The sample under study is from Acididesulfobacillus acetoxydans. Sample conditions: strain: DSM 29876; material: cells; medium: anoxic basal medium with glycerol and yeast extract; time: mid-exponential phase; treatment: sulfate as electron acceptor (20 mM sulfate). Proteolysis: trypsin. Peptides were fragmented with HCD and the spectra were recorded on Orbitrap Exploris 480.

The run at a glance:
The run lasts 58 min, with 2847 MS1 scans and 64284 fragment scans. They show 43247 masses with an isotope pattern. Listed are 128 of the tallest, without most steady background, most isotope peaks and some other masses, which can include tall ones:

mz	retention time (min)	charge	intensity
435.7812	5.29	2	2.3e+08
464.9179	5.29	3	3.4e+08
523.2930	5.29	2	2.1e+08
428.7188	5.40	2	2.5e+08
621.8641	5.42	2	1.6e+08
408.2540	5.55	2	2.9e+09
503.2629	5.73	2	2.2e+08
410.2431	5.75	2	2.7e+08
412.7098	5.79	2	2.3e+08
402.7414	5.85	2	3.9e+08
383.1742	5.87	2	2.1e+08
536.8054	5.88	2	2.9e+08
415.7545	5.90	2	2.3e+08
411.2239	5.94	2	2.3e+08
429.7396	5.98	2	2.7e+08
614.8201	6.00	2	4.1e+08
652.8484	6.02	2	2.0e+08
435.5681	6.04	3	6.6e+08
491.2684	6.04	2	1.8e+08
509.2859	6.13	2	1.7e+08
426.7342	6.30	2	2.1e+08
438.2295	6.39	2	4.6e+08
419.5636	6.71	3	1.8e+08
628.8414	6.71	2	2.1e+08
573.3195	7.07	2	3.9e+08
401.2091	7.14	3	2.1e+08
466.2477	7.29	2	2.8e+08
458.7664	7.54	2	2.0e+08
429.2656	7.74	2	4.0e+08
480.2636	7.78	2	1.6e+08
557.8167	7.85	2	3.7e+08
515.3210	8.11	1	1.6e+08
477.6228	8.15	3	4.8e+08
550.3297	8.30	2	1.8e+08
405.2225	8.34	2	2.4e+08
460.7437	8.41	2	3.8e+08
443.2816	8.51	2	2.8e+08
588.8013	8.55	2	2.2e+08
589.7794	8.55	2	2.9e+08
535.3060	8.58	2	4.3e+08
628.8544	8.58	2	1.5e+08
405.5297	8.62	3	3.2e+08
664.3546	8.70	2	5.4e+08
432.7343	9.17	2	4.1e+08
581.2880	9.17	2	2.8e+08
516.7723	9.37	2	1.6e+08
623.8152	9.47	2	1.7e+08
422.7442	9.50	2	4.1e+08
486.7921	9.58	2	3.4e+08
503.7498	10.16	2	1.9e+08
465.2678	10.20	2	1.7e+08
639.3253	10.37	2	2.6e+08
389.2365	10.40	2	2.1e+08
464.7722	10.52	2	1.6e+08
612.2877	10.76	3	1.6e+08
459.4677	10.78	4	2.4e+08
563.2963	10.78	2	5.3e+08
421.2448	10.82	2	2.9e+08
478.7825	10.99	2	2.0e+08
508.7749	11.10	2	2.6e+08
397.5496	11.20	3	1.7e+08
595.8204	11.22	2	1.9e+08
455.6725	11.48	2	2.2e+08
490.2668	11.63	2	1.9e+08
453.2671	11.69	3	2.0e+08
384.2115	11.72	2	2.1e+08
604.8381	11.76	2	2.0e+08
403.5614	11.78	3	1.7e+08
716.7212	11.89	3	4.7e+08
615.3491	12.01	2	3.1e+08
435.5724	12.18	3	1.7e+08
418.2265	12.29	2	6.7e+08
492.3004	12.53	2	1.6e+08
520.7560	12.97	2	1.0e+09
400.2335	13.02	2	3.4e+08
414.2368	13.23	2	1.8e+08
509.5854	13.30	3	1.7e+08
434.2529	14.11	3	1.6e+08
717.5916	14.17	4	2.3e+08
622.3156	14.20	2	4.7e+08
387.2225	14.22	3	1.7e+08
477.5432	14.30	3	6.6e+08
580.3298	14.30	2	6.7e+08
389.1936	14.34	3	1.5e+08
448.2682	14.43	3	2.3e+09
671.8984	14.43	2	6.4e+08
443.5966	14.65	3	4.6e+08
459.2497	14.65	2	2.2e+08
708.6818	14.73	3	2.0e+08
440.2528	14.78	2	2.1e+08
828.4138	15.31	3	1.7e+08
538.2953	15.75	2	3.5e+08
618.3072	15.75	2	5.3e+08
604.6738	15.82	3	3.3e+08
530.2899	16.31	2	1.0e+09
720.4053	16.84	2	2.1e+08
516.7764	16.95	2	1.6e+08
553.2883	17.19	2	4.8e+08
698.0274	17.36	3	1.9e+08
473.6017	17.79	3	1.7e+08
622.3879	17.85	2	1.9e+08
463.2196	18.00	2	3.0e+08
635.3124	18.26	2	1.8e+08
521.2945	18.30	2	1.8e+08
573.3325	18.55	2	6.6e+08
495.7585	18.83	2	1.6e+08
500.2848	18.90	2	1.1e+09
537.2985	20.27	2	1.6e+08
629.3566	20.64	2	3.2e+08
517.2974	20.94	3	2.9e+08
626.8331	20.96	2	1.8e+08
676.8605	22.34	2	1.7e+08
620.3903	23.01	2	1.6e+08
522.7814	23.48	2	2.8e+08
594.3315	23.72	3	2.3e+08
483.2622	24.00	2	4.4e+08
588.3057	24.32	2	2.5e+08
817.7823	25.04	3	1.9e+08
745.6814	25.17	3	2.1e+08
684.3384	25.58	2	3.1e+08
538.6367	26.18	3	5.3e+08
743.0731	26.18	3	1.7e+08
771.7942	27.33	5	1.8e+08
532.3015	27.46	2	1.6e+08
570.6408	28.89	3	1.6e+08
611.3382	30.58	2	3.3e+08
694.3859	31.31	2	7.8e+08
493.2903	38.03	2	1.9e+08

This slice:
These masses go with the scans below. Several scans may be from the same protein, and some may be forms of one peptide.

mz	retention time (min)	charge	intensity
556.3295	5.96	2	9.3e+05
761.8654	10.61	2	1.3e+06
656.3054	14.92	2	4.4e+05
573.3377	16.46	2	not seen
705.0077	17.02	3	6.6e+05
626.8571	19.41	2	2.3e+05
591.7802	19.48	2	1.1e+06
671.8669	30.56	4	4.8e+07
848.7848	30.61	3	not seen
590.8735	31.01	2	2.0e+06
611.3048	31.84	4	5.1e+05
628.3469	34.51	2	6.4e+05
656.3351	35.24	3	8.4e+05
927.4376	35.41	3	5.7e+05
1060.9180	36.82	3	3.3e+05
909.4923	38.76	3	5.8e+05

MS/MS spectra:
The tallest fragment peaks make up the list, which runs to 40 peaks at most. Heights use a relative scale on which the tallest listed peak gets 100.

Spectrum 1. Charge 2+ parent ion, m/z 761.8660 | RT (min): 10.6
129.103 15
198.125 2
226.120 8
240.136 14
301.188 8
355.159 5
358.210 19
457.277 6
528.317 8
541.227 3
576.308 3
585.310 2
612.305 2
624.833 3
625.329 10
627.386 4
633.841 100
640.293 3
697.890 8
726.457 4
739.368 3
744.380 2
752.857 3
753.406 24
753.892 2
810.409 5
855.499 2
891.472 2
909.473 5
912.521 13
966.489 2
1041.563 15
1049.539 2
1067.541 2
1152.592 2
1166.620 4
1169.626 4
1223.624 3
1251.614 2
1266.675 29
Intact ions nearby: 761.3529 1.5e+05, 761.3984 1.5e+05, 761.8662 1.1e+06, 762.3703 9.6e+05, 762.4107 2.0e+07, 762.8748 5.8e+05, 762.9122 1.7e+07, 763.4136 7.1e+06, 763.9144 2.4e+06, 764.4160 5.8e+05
Peptide: EAAGSTDQMSELKR (about even)
Peak labels: 528.317 (y4-NH3), 752.857 (parent-H2O++), 891.472 (y7), 1251.614 (y11)
Likely interfering peptide: EKPQEGEVVAVGPGK (2+), giving 301.188 (y3), 358.210 (y4), 457.277 (y5), 627.386 (y7), 855.499 (y9), 912.521 (y10), 1041.563 (y11), 1067.541 (b10), 1223.624 (b12), 1266.675 (y13)

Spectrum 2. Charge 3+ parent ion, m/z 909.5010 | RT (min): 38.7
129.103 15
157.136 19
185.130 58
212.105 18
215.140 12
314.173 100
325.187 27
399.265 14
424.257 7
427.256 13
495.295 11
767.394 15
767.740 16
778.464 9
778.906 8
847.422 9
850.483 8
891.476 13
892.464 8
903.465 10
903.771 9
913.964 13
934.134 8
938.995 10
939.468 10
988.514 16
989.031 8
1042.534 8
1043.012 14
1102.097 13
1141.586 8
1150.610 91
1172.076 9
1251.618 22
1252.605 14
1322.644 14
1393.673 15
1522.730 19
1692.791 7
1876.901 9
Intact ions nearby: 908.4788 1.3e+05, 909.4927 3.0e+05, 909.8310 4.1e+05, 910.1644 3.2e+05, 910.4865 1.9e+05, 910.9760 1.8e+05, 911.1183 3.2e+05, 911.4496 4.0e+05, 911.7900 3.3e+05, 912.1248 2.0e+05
Peptide: LAEIPNIVALK[+42.0106]EAAGSTDQMSELKR (highly likely)
Peak labels: 157.136 (a2), 185.130 (b2), 212.105 (int PN), 314.173 (b3), 325.187 (int IPN), 399.265 (y3-NH3), 424.257 (int PNIV), 427.256 (b4), 495.295 (int PNIVA), 891.476 (y7), 903.465 (y16++), 938.995 (y17++), 988.514 (y18++), 1102.097 (y20++), 1141.586 (y21-H2O++), 1150.610 (y21++), 1251.618 (y11), 1322.644 (y12), 1393.673 (y13), 1522.730 (y14)

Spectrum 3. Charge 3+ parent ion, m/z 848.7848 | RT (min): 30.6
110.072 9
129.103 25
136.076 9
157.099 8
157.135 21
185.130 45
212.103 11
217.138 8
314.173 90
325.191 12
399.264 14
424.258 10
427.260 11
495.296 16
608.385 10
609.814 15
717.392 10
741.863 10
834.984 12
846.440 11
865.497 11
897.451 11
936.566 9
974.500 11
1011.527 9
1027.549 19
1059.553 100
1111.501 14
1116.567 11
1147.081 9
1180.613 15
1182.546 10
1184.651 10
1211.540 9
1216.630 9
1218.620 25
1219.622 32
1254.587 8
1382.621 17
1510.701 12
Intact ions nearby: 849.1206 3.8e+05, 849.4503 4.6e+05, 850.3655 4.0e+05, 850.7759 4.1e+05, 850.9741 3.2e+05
Compared with scan 2, this peptide measures about 182.15 Da lighter. The peaks in common include that scan's b2, b3 and b4. Moved by the same mass, divided by the ion's charge: that scan's y18++ to 897.451 (y17++ here), y21++ to 1059.553 (y20++ here).
Peptide: LAEIPNIVALKEAAGSTDQM[+15.9949]SELK (highly likely)
Peak labels: 129.103 (y1-H2O), 157.135 (a2), 185.130 (b2), 212.103 (int PN), 314.173 (b3), 325.191 (int IPN), 399.264 (a4), 424.258 (int PNIV), 427.260 (b4), 495.296 (int PNIVA), 608.385 (int PNIVAL), 897.451 (y17++), 1027.549 (y20-CH4SO++), 1059.553 (y20++), 1111.501 (y10), 1180.613 (y22++), 1182.546 (y11), 1382.621 (y13), 1510.701 (y14)

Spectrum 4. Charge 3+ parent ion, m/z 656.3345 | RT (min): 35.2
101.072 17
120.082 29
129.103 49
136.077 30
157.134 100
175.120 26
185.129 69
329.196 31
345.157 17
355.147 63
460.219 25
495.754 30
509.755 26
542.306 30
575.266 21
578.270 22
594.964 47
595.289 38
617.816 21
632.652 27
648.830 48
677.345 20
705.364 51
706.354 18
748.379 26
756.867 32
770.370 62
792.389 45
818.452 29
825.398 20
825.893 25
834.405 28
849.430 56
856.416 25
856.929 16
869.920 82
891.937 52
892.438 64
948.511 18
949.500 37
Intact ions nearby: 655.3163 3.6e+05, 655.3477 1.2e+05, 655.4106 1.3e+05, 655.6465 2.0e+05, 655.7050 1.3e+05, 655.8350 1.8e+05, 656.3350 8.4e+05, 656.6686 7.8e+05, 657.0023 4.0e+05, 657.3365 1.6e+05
Peptide: ALAQATDLPVMLYNVPGR + a potassium ion in place of a proton (+37.956 Da) (site open) (highly likely)
Peak labels: 101.072 (imm(Q)), 136.077 (imm(Y)), 157.134 (a2), 175.120 (y1), 185.129 (b2), 329.196 (y3), 542.306 (y5), 594.964 (y16+++), 632.652 (y17+++), 705.364 (y6), 706.354 (y12++), 756.867 (y13++), 792.389 (y14++), 818.452 (y7), 856.416 (y15++), 891.937 (y16++), 892.438 (y16++ iso1), 949.500 (y8)

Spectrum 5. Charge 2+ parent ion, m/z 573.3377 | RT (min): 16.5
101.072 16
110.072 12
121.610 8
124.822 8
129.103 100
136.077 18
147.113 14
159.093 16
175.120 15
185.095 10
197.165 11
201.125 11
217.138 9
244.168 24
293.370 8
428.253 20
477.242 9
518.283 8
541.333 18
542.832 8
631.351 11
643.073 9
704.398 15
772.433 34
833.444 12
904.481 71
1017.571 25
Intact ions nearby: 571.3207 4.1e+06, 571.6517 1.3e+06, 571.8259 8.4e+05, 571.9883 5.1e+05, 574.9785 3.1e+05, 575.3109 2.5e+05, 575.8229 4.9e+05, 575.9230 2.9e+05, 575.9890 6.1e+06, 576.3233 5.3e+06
Peptide: KIAEYLPSPK (almost certain)
Peak labels: 129.103 (y1-H2O), 136.077 (imm(Y)), 147.113 (y1), 185.095 (int PS), 244.168 (y2), 428.253 (y4), 541.333 (y5), 704.398 (y6), 833.444 (y7), 904.481 (y8), 1017.571 (y9)

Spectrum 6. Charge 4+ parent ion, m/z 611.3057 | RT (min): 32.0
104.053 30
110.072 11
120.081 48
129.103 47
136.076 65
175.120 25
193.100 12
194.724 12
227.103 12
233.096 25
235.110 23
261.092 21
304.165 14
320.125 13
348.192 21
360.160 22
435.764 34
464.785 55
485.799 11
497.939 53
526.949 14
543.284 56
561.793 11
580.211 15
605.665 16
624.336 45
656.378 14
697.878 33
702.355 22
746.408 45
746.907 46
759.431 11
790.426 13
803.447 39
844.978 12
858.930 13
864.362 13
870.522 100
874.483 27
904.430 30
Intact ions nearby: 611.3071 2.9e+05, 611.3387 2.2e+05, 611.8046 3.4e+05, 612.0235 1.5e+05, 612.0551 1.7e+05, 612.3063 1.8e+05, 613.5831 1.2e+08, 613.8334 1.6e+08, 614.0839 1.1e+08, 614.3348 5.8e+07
Peptide: MEGFDLGNSPFDYVPEKVGGKR (highly likely)
Peak labels: 104.053 (imm(M)), 120.081 (imm(F)), 136.076 (imm(Y)), 175.120 (y1), 227.103 (int PE), 233.096 (a2), 261.092 (b2), 320.125 (int GFD), 360.160 (int PFD), 435.764 (y8++), 497.939 (y13+++), 526.949 (y14+++), 580.211 (b5), 697.878 (y12++), 746.408 (y13++), 746.907 (y13++ iso1), 864.362 (b8), 870.522 (y8)

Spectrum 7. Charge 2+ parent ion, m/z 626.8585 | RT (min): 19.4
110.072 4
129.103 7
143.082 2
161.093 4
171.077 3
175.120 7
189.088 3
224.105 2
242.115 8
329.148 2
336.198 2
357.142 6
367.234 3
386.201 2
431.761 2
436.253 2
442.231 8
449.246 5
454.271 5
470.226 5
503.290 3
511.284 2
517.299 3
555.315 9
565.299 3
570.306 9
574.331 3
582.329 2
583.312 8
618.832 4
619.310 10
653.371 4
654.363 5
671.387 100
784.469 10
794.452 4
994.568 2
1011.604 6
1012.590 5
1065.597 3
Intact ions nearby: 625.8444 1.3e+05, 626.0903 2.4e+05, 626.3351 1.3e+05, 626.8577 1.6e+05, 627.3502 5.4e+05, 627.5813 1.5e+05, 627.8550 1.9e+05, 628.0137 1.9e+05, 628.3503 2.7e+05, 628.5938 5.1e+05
Peptide: T[-18.0106]SANLLPATVQR (about even) or TS[-18.0106]ANLLPATVQR (less likely)
These differ only in where the modification sits.
Peak labels for the first candidate: 143.082 (a2), 171.077 (b2), 175.120 (y1), 224.105 (b3-H2O), 242.115 (b3), 336.198 (y6++), 503.290 (y4), 565.299 (b6-NH3), 574.331 (y5), 582.329 (b6), 653.371 (y6-H2O), 654.363 (y6-NH3), 671.387 (y6), 784.469 (y7), 994.568 (y9-NH3), 1011.604 (y9), 1065.597 (y10-NH3)

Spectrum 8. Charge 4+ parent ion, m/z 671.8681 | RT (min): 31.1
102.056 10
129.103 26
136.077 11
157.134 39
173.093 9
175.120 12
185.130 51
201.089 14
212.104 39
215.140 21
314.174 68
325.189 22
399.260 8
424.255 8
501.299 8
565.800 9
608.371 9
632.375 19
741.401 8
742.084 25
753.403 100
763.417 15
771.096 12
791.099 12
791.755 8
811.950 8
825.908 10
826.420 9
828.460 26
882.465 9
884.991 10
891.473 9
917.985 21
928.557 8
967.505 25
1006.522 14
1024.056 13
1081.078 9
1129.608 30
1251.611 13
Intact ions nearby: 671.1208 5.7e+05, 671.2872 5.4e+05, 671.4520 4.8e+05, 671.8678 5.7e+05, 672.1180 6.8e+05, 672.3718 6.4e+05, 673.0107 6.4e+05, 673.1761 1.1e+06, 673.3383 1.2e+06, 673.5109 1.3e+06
Relative to scan 2, this peptide measures about 42.04 Da lighter. Shared peaks include that scan's b2, b3, y7 and y11. Shifted by that mass, divided by the ion's charge: that scan's y16++ to 882.465, y17++ to 917.985, y18++ to 967.505, y20++ to 1081.078, y21++ to 1129.608.
Peptide: LAEIPNIVALKEAAGSTDQMSELKR (almost certain)
Peak labels: 102.056 (imm(E)), 157.134 (a2), 173.093 (int AE-CO), 175.120 (y1), 185.130 (b2), 201.089 (int AE), 212.104 (int PN), 314.174 (b3), 325.189 (int IPN), 424.255 (int PNIV), 632.375 (y5), 753.403 (y21+++), 763.417 (y6), 791.099 (y22+++), 825.908 (y15++), 882.465 (y16++), 891.473 (y7), 917.985 (y17++), 967.505 (y18++), 1006.522 (y8), 1024.056 (y19++), 1081.078 (y20++), 1129.608 (y21++), 1251.611 (y11)

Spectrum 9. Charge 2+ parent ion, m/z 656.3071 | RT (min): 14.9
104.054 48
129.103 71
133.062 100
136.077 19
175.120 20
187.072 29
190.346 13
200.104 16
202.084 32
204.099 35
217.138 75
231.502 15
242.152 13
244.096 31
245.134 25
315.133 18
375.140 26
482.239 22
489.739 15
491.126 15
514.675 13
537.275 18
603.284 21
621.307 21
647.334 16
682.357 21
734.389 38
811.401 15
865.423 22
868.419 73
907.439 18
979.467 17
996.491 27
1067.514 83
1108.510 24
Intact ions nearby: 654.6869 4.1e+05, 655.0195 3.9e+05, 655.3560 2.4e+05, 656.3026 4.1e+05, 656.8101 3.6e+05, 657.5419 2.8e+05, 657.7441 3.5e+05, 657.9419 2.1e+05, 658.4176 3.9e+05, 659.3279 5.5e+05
Peptide: SNYKQIMGADAN (almost certain)
Peak labels: 104.054 (imm(M)), 133.062 (y1), 136.077 (imm(Y)), 187.072 (y2-NH3), 202.084 (b2), 204.099 (y2), 244.096 (int GAD), 315.133 (int GADA), 603.284 (b5-H2O), 621.307 (b5), 734.389 (b6), 865.423 (b7), 1108.510 (b10)
Likely interfering peptide: MIAQGETVSYGR (2+), giving 175.120 (y1), 245.134 (b2), 482.239 (y4), 682.357 (y6), 811.401 (y7), 868.419 (y8), 1067.514 (y10)

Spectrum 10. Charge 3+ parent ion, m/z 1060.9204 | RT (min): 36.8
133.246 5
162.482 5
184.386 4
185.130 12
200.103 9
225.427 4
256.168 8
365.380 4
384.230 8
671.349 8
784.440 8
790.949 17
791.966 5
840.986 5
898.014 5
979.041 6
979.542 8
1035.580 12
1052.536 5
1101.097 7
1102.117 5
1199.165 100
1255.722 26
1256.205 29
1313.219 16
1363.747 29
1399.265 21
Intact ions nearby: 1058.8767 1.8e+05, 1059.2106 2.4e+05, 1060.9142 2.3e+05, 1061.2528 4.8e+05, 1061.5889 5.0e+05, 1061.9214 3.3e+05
Relative to scan 4, the neutral mass is about 1213.76 Da heavier. Recurring here: scan 4's b2. Moved by the same mass, divided by the ion's charge: that scan's y12++ to 1313.219 (y24++ here), y13++ to 1363.747 (y25++ here), y14++ to 1399.265 (y26++ here).
Peptide: ALAQATDLPVMLYNVPGRTSANLLPATVQR (highly likely)
Peak labels: 185.130 (b2), 200.103 (int AQ), 256.168 (b3), 384.230 (b4), 671.349 (b7), 790.949 (y15++), 979.041 (y18++), 979.542 (y18++ iso1), 1035.580 (y19++), 1101.097 (y20++), 1199.165 (y22++), 1255.722 (y23++), 1313.219 (y24++), 1363.747 (y25++), 1399.265 (y26++)

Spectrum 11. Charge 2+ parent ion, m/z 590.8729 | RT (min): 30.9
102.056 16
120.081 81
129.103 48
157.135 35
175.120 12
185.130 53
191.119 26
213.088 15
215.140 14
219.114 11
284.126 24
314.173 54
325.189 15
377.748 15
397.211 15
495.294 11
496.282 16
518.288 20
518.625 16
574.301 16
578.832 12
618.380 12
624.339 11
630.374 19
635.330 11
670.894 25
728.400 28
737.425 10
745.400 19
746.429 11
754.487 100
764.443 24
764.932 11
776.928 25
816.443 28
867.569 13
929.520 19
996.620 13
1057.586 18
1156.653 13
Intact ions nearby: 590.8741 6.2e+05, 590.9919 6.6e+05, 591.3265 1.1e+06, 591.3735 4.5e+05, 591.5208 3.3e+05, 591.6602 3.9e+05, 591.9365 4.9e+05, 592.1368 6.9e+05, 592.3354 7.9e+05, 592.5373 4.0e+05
Compared with scan 8, the neutral mass is about 1503.71 Da lighter. Recurring here: scan 8's b2 and b3. Moved by the same mass, divided by the ion's charge: that scan's y21++ to 377.748 (y7++ here).
Peptide: LAEIPNIVALK (highly likely)
Peak labels: 102.056 (imm(E)), 129.103 (y1-H2O), 157.135 (a2), 185.130 (b2), 314.173 (b3), 325.189 (int IPN), 377.748 (y7++), 495.294 (int PNIVA), 754.487 (y7), 867.569 (y8), 996.620 (y9)
Likely interfering peptide: FAPDALVQLADQARQK (3+), giving 219.114 (b2), 630.374 (y5), 745.400 (y6), 816.443 (y7), 929.520 (y8), 1057.586 (y9), 1156.653 (y10)

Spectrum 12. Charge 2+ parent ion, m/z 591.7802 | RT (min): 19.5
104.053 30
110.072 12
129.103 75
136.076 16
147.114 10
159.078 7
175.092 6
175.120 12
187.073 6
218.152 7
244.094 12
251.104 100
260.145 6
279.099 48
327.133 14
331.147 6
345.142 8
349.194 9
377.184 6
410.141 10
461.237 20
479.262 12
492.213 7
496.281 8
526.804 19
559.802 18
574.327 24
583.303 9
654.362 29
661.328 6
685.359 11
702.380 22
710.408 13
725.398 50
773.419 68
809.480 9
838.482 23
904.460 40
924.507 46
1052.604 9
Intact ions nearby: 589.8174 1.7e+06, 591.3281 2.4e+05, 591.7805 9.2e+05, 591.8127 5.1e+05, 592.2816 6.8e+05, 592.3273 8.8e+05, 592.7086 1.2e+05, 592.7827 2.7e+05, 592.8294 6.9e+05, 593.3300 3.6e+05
Peptide: DYMAQINEAK (almost certain)
Peak labels: 104.053 (imm(M)), 129.103 (y1-H2O), 136.076 (imm(Y)), 147.114 (y1), 218.152 (y2), 244.094 (int NE), 251.104 (a2), 279.099 (b2), 331.147 (int MAQ), 410.141 (b3), 461.237 (y4), 574.327 (y5), 685.359 (y6-NH3), 702.380 (y6), 773.419 (y7), 904.460 (y8)

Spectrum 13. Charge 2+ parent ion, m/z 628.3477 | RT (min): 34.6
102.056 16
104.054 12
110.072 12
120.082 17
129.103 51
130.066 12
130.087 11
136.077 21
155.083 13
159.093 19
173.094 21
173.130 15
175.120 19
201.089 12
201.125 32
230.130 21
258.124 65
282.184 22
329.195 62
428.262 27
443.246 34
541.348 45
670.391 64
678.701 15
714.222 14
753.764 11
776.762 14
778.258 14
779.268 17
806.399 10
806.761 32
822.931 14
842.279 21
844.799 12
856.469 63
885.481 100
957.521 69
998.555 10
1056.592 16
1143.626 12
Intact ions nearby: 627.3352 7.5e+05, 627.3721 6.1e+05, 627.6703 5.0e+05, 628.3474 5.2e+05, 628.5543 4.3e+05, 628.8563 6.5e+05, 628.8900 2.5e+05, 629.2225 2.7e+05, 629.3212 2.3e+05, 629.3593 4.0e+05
Peptide: WALPGSLLGGER (highly likely)
Peak labels: 102.056 (imm(E)), 159.093 (imm(W)), 175.120 (y1), 230.130 (a2), 258.124 (b2), 282.184 (int ALP), 443.246 (y9++), 885.481 (y9), 998.555 (y10)
Likely interfering peptide: LSVTWELVPGR (2+), giving 201.125 (b2), 329.195 (y3), 428.262 (y4), 541.348 (y5), 670.391 (y6), 856.469 (y7), 957.521 (y8), 1056.592 (y9), 1143.626 (y10)

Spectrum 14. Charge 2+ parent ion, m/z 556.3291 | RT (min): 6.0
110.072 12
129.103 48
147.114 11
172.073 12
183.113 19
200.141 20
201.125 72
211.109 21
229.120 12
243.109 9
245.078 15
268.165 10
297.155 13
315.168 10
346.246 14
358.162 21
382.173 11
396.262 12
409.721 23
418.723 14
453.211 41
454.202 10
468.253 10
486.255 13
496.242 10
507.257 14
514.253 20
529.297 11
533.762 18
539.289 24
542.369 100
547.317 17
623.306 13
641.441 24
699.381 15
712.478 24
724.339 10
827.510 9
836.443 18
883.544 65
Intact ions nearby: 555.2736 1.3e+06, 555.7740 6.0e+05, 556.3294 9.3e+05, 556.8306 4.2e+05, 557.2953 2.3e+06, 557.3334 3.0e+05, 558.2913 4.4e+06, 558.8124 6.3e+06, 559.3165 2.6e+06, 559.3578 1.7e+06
Peptide: EVGNAVPVAKK (almost certain)
Peak labels: 129.103 (y1-H2O), 147.114 (y1), 172.073 (int GN), 200.141 (int AK), 201.125 (a2), 211.109 (b2-H2O), 229.120 (b2), 243.109 (int GNA), 268.165 (int AVP), 346.246 (y3), 382.173 (b4-H2O), 396.262 (int PVAK), 453.211 (b5-H2O), 454.202 (b5-NH3), 542.369 (y5), 547.317 (parent-H2O++), 641.441 (y6), 712.478 (y7), 883.544 (y9)

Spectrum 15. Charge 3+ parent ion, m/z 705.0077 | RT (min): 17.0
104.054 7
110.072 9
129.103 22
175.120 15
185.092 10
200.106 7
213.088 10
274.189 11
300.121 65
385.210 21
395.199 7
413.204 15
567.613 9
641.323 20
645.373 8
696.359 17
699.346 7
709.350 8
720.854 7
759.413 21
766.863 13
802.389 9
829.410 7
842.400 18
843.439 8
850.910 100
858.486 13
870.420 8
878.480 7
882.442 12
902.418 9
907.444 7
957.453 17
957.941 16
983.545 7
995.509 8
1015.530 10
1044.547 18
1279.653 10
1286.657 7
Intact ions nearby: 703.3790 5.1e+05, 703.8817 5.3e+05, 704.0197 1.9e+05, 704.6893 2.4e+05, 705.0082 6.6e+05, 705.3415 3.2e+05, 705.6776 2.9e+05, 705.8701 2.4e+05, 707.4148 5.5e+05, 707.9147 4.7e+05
Peptide: SPDLPADMNQGEVNGGKEVR (almost certain)
Peak labels: 104.054 (imm(M)), 175.120 (y1), 185.092 (b2), 213.088 (int PD), 274.189 (y2), 300.121 (b3), 385.210 (a4), 395.199 (b4-H2O), 413.204 (b4), 645.373 (y6), 709.350 (y13++), 759.413 (y7), 766.863 (y14++), 802.389 (y15++), 842.400 (y16-NH3++), 850.910 (y16++), 858.486 (y8), 907.444 (y17++), 1044.547 (y10), 1286.657 (y12)

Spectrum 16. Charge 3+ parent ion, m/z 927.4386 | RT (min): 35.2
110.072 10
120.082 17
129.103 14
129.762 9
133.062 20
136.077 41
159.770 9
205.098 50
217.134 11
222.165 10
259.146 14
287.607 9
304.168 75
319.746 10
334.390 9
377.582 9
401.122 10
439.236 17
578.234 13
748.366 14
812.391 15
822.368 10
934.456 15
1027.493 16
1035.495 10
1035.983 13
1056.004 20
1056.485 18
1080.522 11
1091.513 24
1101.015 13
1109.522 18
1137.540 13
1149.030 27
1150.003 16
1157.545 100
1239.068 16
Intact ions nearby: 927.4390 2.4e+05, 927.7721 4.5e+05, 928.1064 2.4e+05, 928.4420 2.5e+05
Peptide: FGVYPFGAEMVDRSNYKQIMGADAN (about even)
Peak labels: 120.082 (imm(F)), 133.062 (y1), 136.077 (imm(Y)), 205.098 (b2), 304.168 (b3), 578.234 (y6), 1035.495 (y19++), 1149.030 (y21-NH3++), 1157.545 (y21++), 1239.068 (y22++)

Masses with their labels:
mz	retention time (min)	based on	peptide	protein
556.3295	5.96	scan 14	EVGNAVPVAKK	Transposase (A0A8S0X6D7)
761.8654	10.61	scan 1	EAAGSTDQMSELKR (uncertain)	dapA, if the peptide is right
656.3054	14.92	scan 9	SNYKQIMGADAN	Periplasmic binding protein domain (A0A8S0WFV9)
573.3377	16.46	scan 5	KIAEYLPSPK	Transposase (A0A8S0X6D7)
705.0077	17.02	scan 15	SPDLPADMNQGEVNGGKEVR	ABC transporter (A0A8S0XUK7)
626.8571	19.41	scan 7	T[-18.0106]SANLLPATVQR (site uncertain)	dapA
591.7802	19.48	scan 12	DYMAQINEAK	Purine nucleoside phosphorylase (A0A8S0W8U4)
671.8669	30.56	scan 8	LAEIPNIVALKEAAGSTDQMSELKR	dapA
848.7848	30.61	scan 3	LAEIPNIVALKEAAGSTDQM[+15.9949]SELK	dapA
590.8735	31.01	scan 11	LAEIPNIVALK	dapA
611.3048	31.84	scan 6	MEGFDLGNSPFDYVPEKVGGKR	comB
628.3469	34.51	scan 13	WALPGSLLGGER	comB
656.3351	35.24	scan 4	ALAQATDLPVMLYNVPGR and a potassium ion in place of a proton (+37.956 Da), position not fixed by the fragments	dapA
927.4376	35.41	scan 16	FGVYPFGAEMVDRSNYKQIMGADAN (uncertain)	Periplasmic binding protein domain (A0A8S0WFV9), if the peptide is right
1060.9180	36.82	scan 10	ALAQATDLPVMLYNVPGRTSANLLPATVQR	dapA
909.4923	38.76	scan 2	LAEIPNIVALK[+42.0106]EAAGSTDQMSELKR	dapA

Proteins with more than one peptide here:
- Scans 2, 3, 4, 7, 8, 10 and 11: 6 peptides of 4-hydroxy-tetrahydrodipicolinate synthase (dapA, A0A8S0X6H2). These scans cover residues 125-179 of its 295 residues. Scan 1 may belong here too.
- Scans 5 and 14: 2 peptides of Transposase (DEACI_1239, A0A8S0X6D7). These scans cover residues 21-31 and 60-69 of its 109 residues.
- Scans 6 and 13: 2 peptides of Probable 2-phosphosulfolactate phosphatase (comB, A0A8S0Y060). These scans cover residues 87-98 and 103-124 of its 271 residues.